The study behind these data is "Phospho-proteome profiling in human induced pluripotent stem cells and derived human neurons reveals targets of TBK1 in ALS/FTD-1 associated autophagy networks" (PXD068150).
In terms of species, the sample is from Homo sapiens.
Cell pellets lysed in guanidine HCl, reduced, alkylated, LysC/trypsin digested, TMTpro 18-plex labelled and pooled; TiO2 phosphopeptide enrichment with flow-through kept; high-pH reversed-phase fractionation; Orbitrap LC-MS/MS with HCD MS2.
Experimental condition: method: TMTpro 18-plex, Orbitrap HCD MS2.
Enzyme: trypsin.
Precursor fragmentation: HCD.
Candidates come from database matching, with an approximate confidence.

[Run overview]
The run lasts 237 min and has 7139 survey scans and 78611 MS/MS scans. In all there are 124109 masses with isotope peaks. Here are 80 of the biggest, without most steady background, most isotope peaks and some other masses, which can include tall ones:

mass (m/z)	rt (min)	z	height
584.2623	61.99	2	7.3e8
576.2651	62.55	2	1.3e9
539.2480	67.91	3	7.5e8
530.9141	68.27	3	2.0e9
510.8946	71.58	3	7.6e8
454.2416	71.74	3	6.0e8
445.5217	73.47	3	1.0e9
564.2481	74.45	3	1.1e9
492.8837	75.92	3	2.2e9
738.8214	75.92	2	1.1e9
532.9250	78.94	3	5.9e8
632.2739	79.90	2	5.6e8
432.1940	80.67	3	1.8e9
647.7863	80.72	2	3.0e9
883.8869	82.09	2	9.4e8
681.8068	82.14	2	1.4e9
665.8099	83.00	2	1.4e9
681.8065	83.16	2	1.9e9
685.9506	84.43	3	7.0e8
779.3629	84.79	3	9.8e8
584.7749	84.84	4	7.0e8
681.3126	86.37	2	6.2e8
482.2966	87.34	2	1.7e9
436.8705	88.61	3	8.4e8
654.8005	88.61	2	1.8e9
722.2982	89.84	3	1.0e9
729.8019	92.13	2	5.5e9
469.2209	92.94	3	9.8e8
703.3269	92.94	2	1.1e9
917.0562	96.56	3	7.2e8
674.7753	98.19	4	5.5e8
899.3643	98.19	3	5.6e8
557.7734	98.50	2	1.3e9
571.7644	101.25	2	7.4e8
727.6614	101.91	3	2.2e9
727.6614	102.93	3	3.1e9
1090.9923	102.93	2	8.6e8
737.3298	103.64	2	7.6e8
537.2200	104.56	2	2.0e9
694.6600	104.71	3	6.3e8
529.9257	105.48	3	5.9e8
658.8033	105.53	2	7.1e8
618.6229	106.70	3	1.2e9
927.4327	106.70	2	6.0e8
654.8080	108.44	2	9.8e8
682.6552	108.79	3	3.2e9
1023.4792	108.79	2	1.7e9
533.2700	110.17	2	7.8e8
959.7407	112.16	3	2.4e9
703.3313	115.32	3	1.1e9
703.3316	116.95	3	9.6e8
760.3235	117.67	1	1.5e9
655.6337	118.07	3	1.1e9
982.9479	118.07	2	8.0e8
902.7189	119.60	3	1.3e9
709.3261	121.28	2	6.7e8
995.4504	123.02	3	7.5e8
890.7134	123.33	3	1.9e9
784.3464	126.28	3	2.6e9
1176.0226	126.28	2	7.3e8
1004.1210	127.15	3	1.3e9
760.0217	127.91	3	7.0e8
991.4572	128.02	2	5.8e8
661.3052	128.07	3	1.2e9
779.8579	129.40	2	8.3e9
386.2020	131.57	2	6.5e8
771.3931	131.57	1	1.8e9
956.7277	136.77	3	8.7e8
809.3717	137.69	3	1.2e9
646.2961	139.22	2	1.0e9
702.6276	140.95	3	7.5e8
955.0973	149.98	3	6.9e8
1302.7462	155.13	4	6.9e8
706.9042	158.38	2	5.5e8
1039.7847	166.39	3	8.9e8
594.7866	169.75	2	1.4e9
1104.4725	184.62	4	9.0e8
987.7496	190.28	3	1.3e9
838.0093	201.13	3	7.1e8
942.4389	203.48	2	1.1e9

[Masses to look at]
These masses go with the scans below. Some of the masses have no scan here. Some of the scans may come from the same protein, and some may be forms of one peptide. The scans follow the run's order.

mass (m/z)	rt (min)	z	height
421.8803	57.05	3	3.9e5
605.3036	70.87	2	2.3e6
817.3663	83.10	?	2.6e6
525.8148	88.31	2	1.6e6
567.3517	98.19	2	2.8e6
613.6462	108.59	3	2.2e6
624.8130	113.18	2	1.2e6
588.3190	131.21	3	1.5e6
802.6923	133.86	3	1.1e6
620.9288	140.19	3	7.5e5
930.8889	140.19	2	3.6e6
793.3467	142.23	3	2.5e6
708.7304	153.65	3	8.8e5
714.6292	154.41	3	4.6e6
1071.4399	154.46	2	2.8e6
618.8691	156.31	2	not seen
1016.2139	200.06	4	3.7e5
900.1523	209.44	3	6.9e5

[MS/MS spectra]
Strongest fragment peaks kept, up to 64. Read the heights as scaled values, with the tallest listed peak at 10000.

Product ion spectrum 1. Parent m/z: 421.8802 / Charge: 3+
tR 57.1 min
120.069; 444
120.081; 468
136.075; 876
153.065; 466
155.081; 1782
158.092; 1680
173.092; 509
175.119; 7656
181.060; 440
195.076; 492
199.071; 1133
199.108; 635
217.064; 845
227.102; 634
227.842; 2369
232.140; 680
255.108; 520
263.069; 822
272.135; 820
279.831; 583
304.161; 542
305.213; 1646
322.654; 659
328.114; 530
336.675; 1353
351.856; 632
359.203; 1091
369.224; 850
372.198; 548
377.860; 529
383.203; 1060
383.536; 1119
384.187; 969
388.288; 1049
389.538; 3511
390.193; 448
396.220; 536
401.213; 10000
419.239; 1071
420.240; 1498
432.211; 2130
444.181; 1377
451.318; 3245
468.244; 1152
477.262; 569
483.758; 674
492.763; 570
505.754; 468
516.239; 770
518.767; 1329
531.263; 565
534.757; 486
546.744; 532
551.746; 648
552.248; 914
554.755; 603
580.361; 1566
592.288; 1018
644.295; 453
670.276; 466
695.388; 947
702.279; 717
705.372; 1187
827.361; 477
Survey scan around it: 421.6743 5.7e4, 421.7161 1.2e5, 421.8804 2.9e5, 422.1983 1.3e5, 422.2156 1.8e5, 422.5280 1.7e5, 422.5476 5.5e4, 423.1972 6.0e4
Peaks accounted for: 158.092 [y_1-NH3+], 175.119 [y_1+], 304.161 [y_2+], 305.213 [cleaved tag], 336.675 [y_5++], 383.203 [y_3-H2O+], 384.187 [y_3-NH3+], 401.213 [y_3+], 420.240 [b_1+], 432.211 [b_5++], 444.181 [internal GDRD], 477.262 [b_2+], 516.239 [y_4+], 592.288 [b_3+], 827.361 [y_7-NH3+]
ID: (+304.21)-DGDRDPER - 0.99

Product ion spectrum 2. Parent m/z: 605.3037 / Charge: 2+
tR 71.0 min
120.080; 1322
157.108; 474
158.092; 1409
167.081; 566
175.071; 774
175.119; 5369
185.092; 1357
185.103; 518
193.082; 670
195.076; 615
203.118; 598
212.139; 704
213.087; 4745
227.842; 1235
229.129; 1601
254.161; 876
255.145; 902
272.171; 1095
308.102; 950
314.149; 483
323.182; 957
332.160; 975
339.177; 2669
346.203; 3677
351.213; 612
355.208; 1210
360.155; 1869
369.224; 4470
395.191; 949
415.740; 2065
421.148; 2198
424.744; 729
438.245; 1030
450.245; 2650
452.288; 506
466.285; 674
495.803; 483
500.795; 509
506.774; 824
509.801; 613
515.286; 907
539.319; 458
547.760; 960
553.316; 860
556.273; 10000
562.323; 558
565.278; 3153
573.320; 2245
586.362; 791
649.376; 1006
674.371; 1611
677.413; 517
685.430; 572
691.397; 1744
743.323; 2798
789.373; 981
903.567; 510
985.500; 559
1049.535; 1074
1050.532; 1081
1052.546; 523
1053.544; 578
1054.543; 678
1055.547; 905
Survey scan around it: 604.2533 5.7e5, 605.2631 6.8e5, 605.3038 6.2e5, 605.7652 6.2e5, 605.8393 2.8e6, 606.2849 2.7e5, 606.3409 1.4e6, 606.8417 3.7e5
Peaks accounted for: 157.108 [y_1-H2O+], 158.092 [y_1-NH3+], 175.119 [y_1+], 254.161 [y_2-H2O+], 255.145 [y_2-NH3+], 272.171 [y_2+], 351.213 [y_3-H2O+], 369.224 [y_3+], 466.285 [y_4+], 562.323 [b_2+], 743.323 [b_3+]
ID: (+304.21)-QET(+79.97)PPPR with an M+1 precursor - 0.99

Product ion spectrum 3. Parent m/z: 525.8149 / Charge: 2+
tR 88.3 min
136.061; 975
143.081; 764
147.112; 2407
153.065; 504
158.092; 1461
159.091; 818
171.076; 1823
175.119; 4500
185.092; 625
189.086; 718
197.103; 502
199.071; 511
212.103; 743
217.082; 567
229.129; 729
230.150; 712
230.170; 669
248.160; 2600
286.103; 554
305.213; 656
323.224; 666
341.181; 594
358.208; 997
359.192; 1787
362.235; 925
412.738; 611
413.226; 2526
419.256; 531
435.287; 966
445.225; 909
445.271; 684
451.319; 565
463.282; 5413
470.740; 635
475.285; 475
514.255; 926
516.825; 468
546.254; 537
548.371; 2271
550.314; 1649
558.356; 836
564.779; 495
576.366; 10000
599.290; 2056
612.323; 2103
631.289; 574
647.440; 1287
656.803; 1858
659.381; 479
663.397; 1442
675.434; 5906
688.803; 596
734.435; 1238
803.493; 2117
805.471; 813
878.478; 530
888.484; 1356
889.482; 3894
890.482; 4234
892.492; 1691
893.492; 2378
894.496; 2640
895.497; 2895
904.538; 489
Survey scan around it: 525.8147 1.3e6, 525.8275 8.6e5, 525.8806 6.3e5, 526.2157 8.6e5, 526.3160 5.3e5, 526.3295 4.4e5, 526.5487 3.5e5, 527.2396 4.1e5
Peaks accounted for: 158.092 [y_1-NH3+], 175.119 [y_1+], 229.129 [y_2-NH3+], 305.213 [cleaved tag], 550.314 [b_3+], 659.381 [y_7+], 663.397 [b_4+], 734.435 [b_5+], 805.471 [b_6+]
ID: (+304.21)-SSALAAAR - 0.90

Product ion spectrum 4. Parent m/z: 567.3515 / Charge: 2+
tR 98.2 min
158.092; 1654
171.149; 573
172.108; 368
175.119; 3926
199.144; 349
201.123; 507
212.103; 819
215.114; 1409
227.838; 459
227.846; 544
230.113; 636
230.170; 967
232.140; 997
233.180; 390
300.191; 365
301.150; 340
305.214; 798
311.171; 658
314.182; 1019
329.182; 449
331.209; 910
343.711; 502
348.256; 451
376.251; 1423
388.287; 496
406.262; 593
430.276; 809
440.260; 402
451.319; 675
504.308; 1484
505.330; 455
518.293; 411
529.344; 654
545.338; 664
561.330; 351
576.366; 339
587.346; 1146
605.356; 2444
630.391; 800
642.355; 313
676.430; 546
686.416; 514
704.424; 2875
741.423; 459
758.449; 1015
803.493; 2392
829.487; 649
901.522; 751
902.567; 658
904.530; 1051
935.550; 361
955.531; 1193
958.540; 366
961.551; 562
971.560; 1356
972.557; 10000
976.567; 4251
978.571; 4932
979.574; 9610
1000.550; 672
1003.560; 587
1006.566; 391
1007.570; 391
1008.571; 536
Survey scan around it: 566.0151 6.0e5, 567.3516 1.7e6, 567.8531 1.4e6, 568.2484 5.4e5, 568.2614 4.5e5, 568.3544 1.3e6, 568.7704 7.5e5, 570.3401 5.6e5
Peaks accounted for: 158.092 [y_1-NH3+], 175.119 [y_1+], 215.114 [y_2-NH3+], 232.140 [y_2+], 300.191 [internal TVV], 305.214 [cleaved tag], 311.171 [internal QTV-H2O], 314.182 [y_3-NH3+], 329.182 [internal QTV], 331.209 [y_3+], 348.256 [a_1+], 376.251 [b_1+], 430.276 [y_4+], 504.308 [b_2+], 529.344 [y_5+], 587.346 [b_3-H2O+], 605.356 [b_3+], 630.391 [y_6+], 676.430 [a_4+], 686.416 [b_4-H2O+], 704.424 [b_4+], 741.423 [y_7-NH3+], 758.449 [y_7+], 803.493 [b_5+], 902.567 [b_6+]
ID: (+304.21)-AQTVVVGR - 0.99

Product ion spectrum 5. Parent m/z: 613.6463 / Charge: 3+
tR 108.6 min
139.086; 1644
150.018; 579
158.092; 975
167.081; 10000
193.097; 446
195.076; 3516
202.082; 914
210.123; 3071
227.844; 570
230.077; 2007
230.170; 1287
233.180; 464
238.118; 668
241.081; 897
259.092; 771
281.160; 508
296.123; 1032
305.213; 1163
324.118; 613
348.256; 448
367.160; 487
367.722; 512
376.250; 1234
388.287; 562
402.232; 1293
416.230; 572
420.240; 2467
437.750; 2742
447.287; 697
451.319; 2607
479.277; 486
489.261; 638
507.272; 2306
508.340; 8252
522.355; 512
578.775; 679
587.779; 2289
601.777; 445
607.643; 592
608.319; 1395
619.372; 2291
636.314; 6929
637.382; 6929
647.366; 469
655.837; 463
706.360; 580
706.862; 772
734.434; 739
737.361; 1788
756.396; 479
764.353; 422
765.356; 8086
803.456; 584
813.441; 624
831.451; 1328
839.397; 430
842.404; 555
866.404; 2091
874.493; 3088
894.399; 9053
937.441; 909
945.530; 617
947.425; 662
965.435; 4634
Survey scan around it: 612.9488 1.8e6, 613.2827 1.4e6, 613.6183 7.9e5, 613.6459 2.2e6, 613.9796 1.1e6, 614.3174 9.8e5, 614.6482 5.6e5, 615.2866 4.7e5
Peaks accounted for: none
ID: no confident match

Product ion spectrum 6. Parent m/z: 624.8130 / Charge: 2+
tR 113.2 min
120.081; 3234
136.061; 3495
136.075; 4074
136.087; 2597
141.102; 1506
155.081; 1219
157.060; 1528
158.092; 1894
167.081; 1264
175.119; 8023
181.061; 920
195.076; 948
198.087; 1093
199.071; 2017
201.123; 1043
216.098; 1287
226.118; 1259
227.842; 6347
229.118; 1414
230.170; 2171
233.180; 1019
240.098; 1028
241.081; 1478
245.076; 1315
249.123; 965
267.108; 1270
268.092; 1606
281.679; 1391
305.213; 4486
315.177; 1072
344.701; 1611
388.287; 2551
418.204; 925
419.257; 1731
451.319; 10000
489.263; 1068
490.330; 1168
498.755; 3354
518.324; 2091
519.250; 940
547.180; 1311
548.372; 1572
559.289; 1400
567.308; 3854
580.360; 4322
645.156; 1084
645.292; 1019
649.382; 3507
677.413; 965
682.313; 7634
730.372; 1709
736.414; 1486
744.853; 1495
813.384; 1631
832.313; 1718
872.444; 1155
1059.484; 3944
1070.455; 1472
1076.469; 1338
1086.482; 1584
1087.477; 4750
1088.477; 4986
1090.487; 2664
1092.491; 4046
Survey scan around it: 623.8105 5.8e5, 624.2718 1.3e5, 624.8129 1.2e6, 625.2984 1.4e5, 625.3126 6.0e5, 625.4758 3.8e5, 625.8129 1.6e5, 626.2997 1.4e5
Peaks accounted for: 120.081 [immonium F], 136.075 [immonium Y], 158.092 [y_1-NH3+], 175.119 [y_1+], 305.213 [cleaved tag], 418.204 [y_3+], 519.250 [y_4+], 567.308 [b_2+], 682.313 [y_5+], 730.372 [b_3+]
ID: (+304.21)-FDYTNER - 0.95

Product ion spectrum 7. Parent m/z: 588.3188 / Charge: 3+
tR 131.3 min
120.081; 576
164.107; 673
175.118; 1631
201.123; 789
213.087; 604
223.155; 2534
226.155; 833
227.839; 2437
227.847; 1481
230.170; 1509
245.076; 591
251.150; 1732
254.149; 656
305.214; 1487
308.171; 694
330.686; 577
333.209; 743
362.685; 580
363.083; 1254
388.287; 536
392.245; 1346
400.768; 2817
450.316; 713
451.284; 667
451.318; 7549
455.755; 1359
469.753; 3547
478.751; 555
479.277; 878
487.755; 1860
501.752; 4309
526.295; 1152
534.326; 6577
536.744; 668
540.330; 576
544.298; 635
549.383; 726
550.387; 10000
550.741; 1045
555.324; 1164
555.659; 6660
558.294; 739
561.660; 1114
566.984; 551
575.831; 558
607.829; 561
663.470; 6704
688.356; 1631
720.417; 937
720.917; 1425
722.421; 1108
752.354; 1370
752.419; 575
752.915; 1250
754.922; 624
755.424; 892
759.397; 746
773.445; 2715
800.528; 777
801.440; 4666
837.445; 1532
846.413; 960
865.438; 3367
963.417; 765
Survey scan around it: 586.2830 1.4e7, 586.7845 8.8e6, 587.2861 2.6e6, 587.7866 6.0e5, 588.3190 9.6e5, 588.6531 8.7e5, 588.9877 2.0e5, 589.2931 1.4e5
Peaks accounted for: 223.155 [internal LH-CO], 251.150 [internal LH], 305.214 [cleaved tag], 308.171 [internal GLH], 392.245 [b_1+], 400.768 [y_4++], 451.284 [a_2+], 451.318 [y_1+], 479.277 [b_2+], 501.752 [b_7-H3PO4++], 550.387 [y_2+], 550.741 [b_7++], 555.659 [precursor-H3PO4+++], 558.294 [b_8-H3PO4++], 566.984 [precursor-CH4SO+++], 607.829 [b_9-H3PO4++], 663.470 [y_3+], 752.354 [b_5-H3PO4+], 800.528 [y_4+], 865.438 [b_6-H3PO4+], 963.417 [b_6+]
ID: (+304.21)-SSM(+15.99)S(+79.97)GLHLVK(+304.21) - 0.95

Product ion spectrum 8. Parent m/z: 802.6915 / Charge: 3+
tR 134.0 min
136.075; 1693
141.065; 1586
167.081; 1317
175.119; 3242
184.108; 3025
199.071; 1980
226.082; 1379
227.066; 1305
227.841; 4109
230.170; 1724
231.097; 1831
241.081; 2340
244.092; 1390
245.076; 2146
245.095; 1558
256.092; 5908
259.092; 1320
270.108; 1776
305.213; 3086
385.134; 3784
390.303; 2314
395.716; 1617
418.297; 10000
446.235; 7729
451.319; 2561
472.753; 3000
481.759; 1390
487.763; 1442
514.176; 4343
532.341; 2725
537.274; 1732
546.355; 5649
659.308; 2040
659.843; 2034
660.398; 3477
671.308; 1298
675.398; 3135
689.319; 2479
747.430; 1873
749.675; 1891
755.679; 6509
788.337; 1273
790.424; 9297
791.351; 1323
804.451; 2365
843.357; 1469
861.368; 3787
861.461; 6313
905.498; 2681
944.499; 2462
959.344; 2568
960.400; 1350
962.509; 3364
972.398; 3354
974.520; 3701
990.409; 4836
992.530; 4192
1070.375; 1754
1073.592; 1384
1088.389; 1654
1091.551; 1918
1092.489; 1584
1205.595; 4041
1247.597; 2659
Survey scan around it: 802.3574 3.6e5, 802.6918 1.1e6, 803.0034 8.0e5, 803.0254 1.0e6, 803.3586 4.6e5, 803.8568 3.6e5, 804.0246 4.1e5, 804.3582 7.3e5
Peaks accounted for: 175.119 [y_1+], 226.082 [internal EN-H2O], 227.066 [internal ED-H2O], 231.097 [internal TE], 244.092 [internal EN], 245.076 [internal ED], 305.213 [cleaved tag], 390.303 [a_1+], 418.297 [b_1+], 446.235 [y_4+], 546.355 [b_2+], 675.398 [b_3+], 689.319 [y_7-H3PO4+], 790.424 [b_4+], 861.368 [y_9-H3PO4+], 861.461 [b_5+], 944.499 [b_6-H2O+], 959.344 [y_9+], 962.509 [b_6+], 990.409 [y_10-H3PO4+], 1070.375 [y_10-H2O+], 1088.389 [y_10+], 1091.551 [b_7+], 1205.595 [b_8+]
ID: (+304.21)-IQEDATENIEGDSSS(+79.97)PSSR - 0.65 or (+304.21)-IQEDATENIEGDS(+79.97)SSPSSR - 0.15 or (+304.21)-IQEDATENIEGDSS(+79.97)SPSSR - 0.15
The peaks do not settle the modification site.

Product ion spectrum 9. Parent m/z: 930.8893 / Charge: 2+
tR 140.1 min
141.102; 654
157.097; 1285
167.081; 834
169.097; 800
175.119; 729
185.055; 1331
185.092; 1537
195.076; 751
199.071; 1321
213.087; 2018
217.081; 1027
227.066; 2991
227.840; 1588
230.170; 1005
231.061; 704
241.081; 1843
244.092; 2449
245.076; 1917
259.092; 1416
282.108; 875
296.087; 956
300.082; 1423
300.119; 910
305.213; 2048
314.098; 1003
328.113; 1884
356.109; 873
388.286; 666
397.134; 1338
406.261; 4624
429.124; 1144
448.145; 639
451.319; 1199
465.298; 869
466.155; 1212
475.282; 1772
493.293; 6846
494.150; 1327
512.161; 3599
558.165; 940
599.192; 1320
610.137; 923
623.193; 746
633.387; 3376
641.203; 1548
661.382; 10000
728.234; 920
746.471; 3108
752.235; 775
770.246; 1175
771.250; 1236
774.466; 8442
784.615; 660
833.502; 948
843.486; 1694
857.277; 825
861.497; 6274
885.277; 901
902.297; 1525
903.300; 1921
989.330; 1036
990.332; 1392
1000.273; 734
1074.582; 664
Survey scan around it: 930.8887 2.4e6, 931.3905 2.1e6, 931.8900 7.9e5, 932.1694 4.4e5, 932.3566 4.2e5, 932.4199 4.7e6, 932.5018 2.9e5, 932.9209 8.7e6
Peaks accounted for: 141.102 [internal PA-CO], 157.097 [internal SP-CO], 167.081 [internal SP-H2O], 169.097 [internal PA], 185.092 [internal SP], 213.087 [internal PD], 231.061 [internal DD], 241.081 [internal EE-H2O], 244.092 [y_2-H2O+], 245.076 [y_2-NH3+], 259.092 [internal EE], 282.108 [internal SPD-H2O], 300.119 [internal SPD], 305.213 [cleaved tag], 328.113 [internal PDD], 406.261 [b_1+], 465.298 [a_2+], 475.282 [b_2-H2O+], 493.293 [b_2+], 610.137 [internal PDDS(+79.97)D], 633.387 [a_4+], 661.382 [b_4+], 746.471 [a_5+], 774.466 [b_5+], 833.502 [a_6+], 843.486 [b_6-H2O+], 861.497 [b_6+], 902.297 [y_8-H3PO4+], 989.330 [y_9-H3PO4+], 1000.273 [y_8+]
ID: (+304.21)-TSPAISPDDS(+79.97)DEEN - 0.85

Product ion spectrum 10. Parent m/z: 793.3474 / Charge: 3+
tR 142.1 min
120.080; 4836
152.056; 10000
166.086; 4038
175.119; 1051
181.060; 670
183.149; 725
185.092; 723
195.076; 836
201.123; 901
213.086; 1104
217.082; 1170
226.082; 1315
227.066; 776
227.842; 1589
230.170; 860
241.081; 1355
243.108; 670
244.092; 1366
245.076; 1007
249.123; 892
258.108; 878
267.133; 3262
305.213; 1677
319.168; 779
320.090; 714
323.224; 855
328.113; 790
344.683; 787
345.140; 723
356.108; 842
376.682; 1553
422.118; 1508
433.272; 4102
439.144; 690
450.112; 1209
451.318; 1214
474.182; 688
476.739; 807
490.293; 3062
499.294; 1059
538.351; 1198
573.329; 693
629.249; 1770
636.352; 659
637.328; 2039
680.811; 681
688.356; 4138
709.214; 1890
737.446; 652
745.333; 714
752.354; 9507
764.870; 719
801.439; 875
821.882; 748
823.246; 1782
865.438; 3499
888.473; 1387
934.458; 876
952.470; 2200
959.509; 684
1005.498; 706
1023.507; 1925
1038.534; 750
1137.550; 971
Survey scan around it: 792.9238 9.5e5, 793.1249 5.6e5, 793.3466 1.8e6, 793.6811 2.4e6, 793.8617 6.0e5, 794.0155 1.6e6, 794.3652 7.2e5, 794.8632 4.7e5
Peaks accounted for: 120.080 [immonium F], 166.086 [y_1+], 201.123 [internal LS], 217.082 [internal TD], 227.066 [internal DE-H2O], 243.108 [internal NQ], 244.092 [internal QD], 245.076 [internal DE], 249.123 [y_2-H2O+], 258.108 [internal QE], 267.133 [y_2+], 305.213 [cleaved tag], 320.090 [internal GM(+15.99)D], 345.140 [internal TDQ], 433.272 [b_1+], 474.182 [internal ETDQ], 490.293 [b_2+], 573.329 [b_3-CH4SO+], 637.328 [b_3+], 688.356 [b_4-CH4SO+], 752.354 [b_4+], 801.439 [b_5-CH4SO+], 865.438 [b_5+], 888.473 [b_6-CH4SO+], 934.458 [b_6-H2O+], 952.470 [b_6+], 959.509 [b_7-CH4SO+], 1005.498 [b_7-H2O+], 1023.507 [b_7+], 1137.550 [b_8+]
ID: (+304.21)-QGM(+15.99)DLSANQDEETDQETF - 0.99

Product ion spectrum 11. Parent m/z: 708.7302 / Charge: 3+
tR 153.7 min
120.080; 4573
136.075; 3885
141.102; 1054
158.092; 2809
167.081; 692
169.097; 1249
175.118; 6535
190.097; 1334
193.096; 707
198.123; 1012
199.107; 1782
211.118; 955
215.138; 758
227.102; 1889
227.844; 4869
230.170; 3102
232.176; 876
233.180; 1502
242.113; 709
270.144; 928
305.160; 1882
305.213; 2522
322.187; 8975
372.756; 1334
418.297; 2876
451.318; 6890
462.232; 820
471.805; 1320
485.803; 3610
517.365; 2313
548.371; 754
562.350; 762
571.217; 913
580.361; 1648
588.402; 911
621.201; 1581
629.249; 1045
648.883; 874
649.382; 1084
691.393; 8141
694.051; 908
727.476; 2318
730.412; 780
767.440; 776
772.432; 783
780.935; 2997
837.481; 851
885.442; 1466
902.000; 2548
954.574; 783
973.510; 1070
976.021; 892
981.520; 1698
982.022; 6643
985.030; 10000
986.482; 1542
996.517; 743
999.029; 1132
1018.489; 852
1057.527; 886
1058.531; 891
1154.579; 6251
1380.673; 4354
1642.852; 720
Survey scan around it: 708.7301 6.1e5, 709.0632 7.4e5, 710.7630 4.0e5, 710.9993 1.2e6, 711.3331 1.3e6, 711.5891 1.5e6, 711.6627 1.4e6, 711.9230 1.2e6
Peaks accounted for: 120.080 [immonium F], 136.075 [immonium Y], 141.102 [internal PA-CO], 158.092 [y_1-NH3+], 169.097 [internal PA], 175.118 [y_1+], 199.107 [internal PE-CO], 215.138 [internal TL], 227.102 [internal PE], 270.144 [internal PAT], 305.160 [y_2-NH3+], 305.213 [cleaved tag], 322.187 [y_2+], 372.756 [b_4++], 418.297 [b_1+], 485.803 [b_6++], 517.365 [b_2+], 588.402 [b_3+], 648.883 [b_10++], 649.382 [b_10++ M+1], 727.476 [b_4-NH3+], 730.412 [b_11++], 780.935 [b_12++], 837.481 [b_13++], 885.442 [y_7+], 902.000 [b_14++], 986.482 [y_8+], 1057.527 [y_9+], 1058.531 [y_9+ M+1], 1154.579 [y_10+], 1380.673 [y_12+]
ID: (+304.21)-LVARPEPATGYTLEFR - 0.99

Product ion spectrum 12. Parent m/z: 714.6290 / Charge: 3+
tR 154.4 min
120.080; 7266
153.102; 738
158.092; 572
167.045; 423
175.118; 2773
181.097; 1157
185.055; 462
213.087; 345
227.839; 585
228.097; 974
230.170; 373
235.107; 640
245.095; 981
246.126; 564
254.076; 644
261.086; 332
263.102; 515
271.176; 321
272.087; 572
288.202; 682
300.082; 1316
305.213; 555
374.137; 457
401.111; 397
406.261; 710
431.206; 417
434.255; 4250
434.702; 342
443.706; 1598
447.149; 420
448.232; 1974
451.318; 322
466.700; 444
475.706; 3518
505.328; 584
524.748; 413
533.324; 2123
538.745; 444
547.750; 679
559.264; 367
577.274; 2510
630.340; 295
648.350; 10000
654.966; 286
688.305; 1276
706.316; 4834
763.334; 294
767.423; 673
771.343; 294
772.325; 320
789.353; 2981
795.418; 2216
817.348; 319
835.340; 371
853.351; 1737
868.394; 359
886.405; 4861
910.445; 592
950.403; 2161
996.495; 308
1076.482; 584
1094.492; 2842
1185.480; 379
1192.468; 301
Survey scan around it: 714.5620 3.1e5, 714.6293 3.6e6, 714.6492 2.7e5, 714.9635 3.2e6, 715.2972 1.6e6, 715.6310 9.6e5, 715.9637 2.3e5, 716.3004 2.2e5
Peaks accounted for: 120.080 [immonium F], 158.092 [y_1-NH3+], 175.118 [y_1+], 213.087 [internal DP], 235.107 [internal DF-CO], 245.095 [internal PM(+15.99)], 263.102 [internal DF], 271.176 [y_2-NH3+], 288.202 [y_2+], 305.213 [cleaved tag], 374.137 [internal PM(+15.99)E], 406.261 [a_1+], 431.206 [y_3-NH3+], 434.255 [b_1+], 443.706 [y_7-CH4SO++], 448.232 [y_3+], 466.700 [y_7-H2O++], 475.706 [y_7++], 505.328 [a_2+], 533.324 [b_2+], 559.264 [y_4-H2O+], 577.274 [y_4+], 630.340 [b_3-H2O+], 648.350 [b_3+], 688.305 [y_5-H2O+], 706.316 [y_5+], 767.423 [a_4+], 789.353 [y_6-CH4SO+], 795.418 [b_4+], 835.340 [y_6-H2O+], 853.351 [y_6+], 886.405 [y_7-CH4SO+], 910.445 [b_5+], 950.403 [y_7+], 1094.492 [b_7-H3PO4+], 1192.468 [b_7+]
ID: (+304.21)-EVDFDS(+79.97)DPM(+15.99)EEC(+57.02)LR - 0.99

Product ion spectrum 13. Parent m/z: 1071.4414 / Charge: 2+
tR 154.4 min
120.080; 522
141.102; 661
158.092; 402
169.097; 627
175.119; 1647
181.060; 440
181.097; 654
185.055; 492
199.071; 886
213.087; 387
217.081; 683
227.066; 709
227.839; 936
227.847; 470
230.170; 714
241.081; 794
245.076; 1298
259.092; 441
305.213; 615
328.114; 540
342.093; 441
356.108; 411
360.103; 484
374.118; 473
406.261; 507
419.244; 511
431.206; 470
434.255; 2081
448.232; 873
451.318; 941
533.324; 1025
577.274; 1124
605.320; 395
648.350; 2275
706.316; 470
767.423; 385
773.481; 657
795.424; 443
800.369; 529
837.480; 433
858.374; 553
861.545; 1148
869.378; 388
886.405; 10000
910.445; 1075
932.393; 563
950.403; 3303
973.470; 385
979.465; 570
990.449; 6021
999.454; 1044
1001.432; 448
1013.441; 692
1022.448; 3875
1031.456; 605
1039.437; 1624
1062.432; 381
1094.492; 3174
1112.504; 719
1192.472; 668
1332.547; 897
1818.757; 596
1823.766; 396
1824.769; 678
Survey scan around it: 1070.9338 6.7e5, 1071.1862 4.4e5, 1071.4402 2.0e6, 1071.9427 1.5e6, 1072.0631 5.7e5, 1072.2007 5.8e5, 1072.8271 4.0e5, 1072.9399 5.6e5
The same neutral mass as scan 12, at another charge and at about the same time. The peaks in common include that scan's b_4+, b_5+, b_7+, y_1+, y_3+, y_4+, y_5+ and y_7+.
Peaks accounted for: 120.080 [immonium F], 158.092 [y_1-NH3+], 175.119 [y_1+], 305.213 [cleaved tag], 406.261 [a_1+], 431.206 [y_3-NH3+], 434.255 [b_1+], 448.232 [y_3+], 533.324 [b_2+], 577.274 [y_4+], 648.350 [b_3+], 706.316 [y_5+], 767.423 [a_4+], 795.424 [b_4+], 886.405 [y_7-CH4SO+], 910.445 [b_5+], 932.393 [y_7-H2O+], 950.403 [y_7+], 979.465 [b_6-H3PO4+], 1001.432 [y_8-CH4SO+], 1022.448 [precursor-H3PO4++], 1039.437 [precursor-CH4SO++], 1062.432 [precursor-H2O++], 1094.492 [b_7-H3PO4+], 1192.472 [b_7+]
ID: (+304.21)-EVDFDS(+79.97)DPM(+15.99)EEC(+57.02)LR - 0.99

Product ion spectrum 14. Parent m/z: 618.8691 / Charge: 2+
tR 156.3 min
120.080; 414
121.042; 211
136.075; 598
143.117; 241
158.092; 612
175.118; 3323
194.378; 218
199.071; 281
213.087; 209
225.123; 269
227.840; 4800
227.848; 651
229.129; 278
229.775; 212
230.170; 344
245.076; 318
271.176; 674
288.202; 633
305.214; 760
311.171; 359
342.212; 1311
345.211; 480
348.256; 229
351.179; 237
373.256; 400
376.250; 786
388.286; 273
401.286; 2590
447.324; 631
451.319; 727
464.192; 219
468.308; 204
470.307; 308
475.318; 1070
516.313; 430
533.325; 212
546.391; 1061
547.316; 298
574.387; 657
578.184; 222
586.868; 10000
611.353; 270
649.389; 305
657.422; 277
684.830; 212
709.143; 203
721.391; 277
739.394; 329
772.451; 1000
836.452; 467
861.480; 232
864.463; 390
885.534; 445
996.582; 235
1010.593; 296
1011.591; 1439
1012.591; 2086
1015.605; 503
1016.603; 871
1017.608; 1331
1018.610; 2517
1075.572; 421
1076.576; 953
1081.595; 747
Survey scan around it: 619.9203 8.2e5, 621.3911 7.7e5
Peaks accounted for: 158.092 [y_1-NH3+], 175.118 [y_1+], 271.176 [y_2-NH3+], 288.202 [y_2+], 305.214 [cleaved tag], 348.256 [a_1+], 376.250 [b_1+], 401.286 [y_3+], 447.324 [a_2+], 475.318 [b_2+], 516.313 [y_4+], 546.391 [a_3+], 574.387 [b_3+], 586.868 [precursor-CH4SO++], 657.422 [b_4-CH4SO+], 772.451 [b_5-CH4SO+], 836.452 [b_5+], 861.480 [y_7+], 885.534 [b_6-CH4SO+]
ID: (+304.21)-AVVM(+15.99)DLLR - 0.99

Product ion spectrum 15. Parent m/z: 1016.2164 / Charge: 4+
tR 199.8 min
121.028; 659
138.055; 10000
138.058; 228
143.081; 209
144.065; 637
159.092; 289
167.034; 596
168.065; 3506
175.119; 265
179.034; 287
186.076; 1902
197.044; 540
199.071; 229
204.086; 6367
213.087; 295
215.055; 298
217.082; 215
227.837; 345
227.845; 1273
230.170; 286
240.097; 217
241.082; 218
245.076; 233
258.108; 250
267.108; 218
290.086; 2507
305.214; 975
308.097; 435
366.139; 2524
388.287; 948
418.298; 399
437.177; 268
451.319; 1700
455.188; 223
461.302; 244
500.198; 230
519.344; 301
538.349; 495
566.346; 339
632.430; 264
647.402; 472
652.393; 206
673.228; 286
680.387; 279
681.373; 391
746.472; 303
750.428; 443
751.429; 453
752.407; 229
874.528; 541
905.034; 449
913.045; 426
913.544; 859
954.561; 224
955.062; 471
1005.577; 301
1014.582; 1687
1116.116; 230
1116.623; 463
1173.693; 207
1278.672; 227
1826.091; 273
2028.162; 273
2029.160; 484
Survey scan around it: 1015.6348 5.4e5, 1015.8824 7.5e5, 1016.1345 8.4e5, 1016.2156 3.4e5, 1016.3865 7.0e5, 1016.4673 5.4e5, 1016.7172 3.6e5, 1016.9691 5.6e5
Peaks accounted for: 138.055 [ox HexNAc fragment], 144.065 [ox HexNAc fragment], 159.092 [immonium W], 168.065 [ox HexNAc-2H2O], 186.076 [ox HexNAc-H2O], 204.086 [ox HexNAc], 290.086 [ox NeuGc-H2O], 305.214 [cleaved tag], 308.097 [ox NeuGc], 366.139 [ox HexHexNAc], 418.298 [b_1+], 451.319 [y_1+], 519.344 [b_2+], 632.430 [b_3+], 652.393 [y_3+], 746.472 [b_4+], 874.528 [b_5+], 913.045 [Y0++], 913.544 [Y0++ M+1], 1014.582 [Y1++], 1116.116 [Y2++], 1116.623 [Y2++ M+1], 1173.693 [b_7+], 2028.162 [Y1+], 2029.160 [Y1+ M+1]
ID: (+304.21)-LTINQWISN(+2236.76)K(+304.21) - 0.90

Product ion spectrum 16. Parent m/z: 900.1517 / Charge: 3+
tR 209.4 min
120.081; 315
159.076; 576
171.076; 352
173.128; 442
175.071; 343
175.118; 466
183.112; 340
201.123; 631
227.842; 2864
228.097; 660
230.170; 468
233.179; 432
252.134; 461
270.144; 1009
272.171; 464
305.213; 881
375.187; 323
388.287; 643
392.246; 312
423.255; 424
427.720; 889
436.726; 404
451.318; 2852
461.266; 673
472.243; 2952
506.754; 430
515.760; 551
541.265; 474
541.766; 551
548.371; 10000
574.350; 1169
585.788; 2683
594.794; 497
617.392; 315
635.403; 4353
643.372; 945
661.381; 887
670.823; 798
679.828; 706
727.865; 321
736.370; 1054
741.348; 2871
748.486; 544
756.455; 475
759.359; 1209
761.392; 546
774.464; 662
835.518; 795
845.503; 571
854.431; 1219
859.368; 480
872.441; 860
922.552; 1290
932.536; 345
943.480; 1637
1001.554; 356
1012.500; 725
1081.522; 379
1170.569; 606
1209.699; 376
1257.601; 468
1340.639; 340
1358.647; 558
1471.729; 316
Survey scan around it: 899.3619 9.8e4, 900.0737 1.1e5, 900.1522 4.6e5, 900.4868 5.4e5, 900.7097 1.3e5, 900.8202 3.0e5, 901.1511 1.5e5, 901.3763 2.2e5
Peaks accounted for: 159.076 [internal AS], 173.128 [internal LS-CO], 175.071 [internal SS], 183.112 [internal LS-H2O], 201.123 [internal LS], 305.213 [cleaved tag], 375.187 [internal SSLS], 392.246 [b_1+], 451.318 [y_1+], 461.266 [b_2-H3PO4+], 548.371 [y_2+], 574.350 [b_3-H3PO4+], 617.392 [y_3-H2O+], 635.403 [y_3+], 661.381 [b_4-H3PO4+], 741.348 [b_4-H2O+], 748.486 [y_4+], 759.359 [b_4+], 774.464 [b_5-H3PO4+], 835.518 [y_5+], 845.503 [b_6-H3PO4+], 854.431 [b_5-H2O+], 872.441 [b_5+], 922.552 [y_6+], 932.536 [b_7-H3PO4+], 943.480 [b_6+], 1012.500 [b_7-H2O+], 1170.569 [b_9-H2O+], 1209.699 [y_9+], 1257.601 [b_10-H2O+], 1358.647 [b_11-H2O+], 1471.729 [b_12-H2O+]
ID: (+304.21)-SS(+79.97)LSLASSASTISSLSSLSPK(+304.21) - 0.95 or (+304.21)-S(+79.97)SLSLASSASTISSLSSLSPK(+304.21) - 0.05
The peaks do not settle the modification site.

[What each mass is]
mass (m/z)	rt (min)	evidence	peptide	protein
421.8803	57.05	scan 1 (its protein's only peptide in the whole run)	(+304.21)-DGDRDPER	MARVELD3 (rests on one peptide)
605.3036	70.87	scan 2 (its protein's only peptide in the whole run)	(+304.21)-QET(+79.97)PPPR with an M+1 precursor	PLEKHA4 (rests on one peptide)
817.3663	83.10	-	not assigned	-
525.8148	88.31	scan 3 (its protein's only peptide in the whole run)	(+304.21)-SSALAAAR	GFM2 (rests on one peptide)
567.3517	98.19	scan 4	(+304.21)-AQTVVVGR	ACACA
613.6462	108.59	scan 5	not assigned	-
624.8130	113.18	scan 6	(+304.21)-FDYTNER	POLR2A
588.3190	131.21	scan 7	(+304.21)-SSM(+15.99)S(+79.97)GLHLVK(+304.21)	ACACA
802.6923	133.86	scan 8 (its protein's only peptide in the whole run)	(+304.21)-IQEDATENIEGDSSS(+79.97)PSSR (site uncertain)	ATP6V0A4 (rests on one peptide)
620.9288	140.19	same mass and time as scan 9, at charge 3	(+304.21)-TSPAISPDDS(+79.97)DEEN	POLR2A
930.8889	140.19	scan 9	(+304.21)-TSPAISPDDS(+79.97)DEEN	POLR2A
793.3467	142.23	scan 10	(+304.21)-QGM(+15.99)DLSANQDEETDQETF	FSCN1
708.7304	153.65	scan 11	(+304.21)-LVARPEPATGYTLEFR	FSCN1
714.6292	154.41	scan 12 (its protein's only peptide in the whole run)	(+304.21)-EVDFDS(+79.97)DPM(+15.99)EEC(+57.02)LR	REXO1 (rests on one peptide)
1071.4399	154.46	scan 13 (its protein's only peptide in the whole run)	(+304.21)-EVDFDS(+79.97)DPM(+15.99)EEC(+57.02)LR	REXO1 (rests on one peptide)
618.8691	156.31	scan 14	(+304.21)-AVVM(+15.99)DLLR	ACACA
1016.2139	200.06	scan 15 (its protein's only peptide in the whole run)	(+304.21)-LTINQWISN(+2236.76)K(+304.21)	SERPINC1 of Bos taurus, a contaminant (rests on one peptide)
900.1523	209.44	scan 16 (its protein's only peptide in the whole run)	(+304.21)-SS(+79.97)LSLASSASTISSLSSLSPK(+304.21) (site uncertain)	PLEKHA4 (rests on one peptide)

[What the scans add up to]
- Scans 2 and 16: 2 peptides of Pleckstrin homology domain-containing family A member 4 (PLEKHA4, Q9H4M7). These scans cover residues 8-28 and 716-722 of its 779 residues.
- Scans 4, 7 and 14: 3 peptides of Acetyl-CoA carboxylase 1 (ACACA, Q13085). These scans cover residues 77-86, 985-992 and 1968-1975 of its 2346 residues.
- Scans 6 and 9: 2 peptides of DNA-directed RNA polymerase II subunit RPB1 (POLR2A, P24928). These scans cover residues 922-928 and 1957-1970 of its 1970 residues.
- Scans 10 and 11: 2 peptides of Fascin (FSCN1, Q16658). These scans cover residues 202-217 and 277-294 of its 493 residues.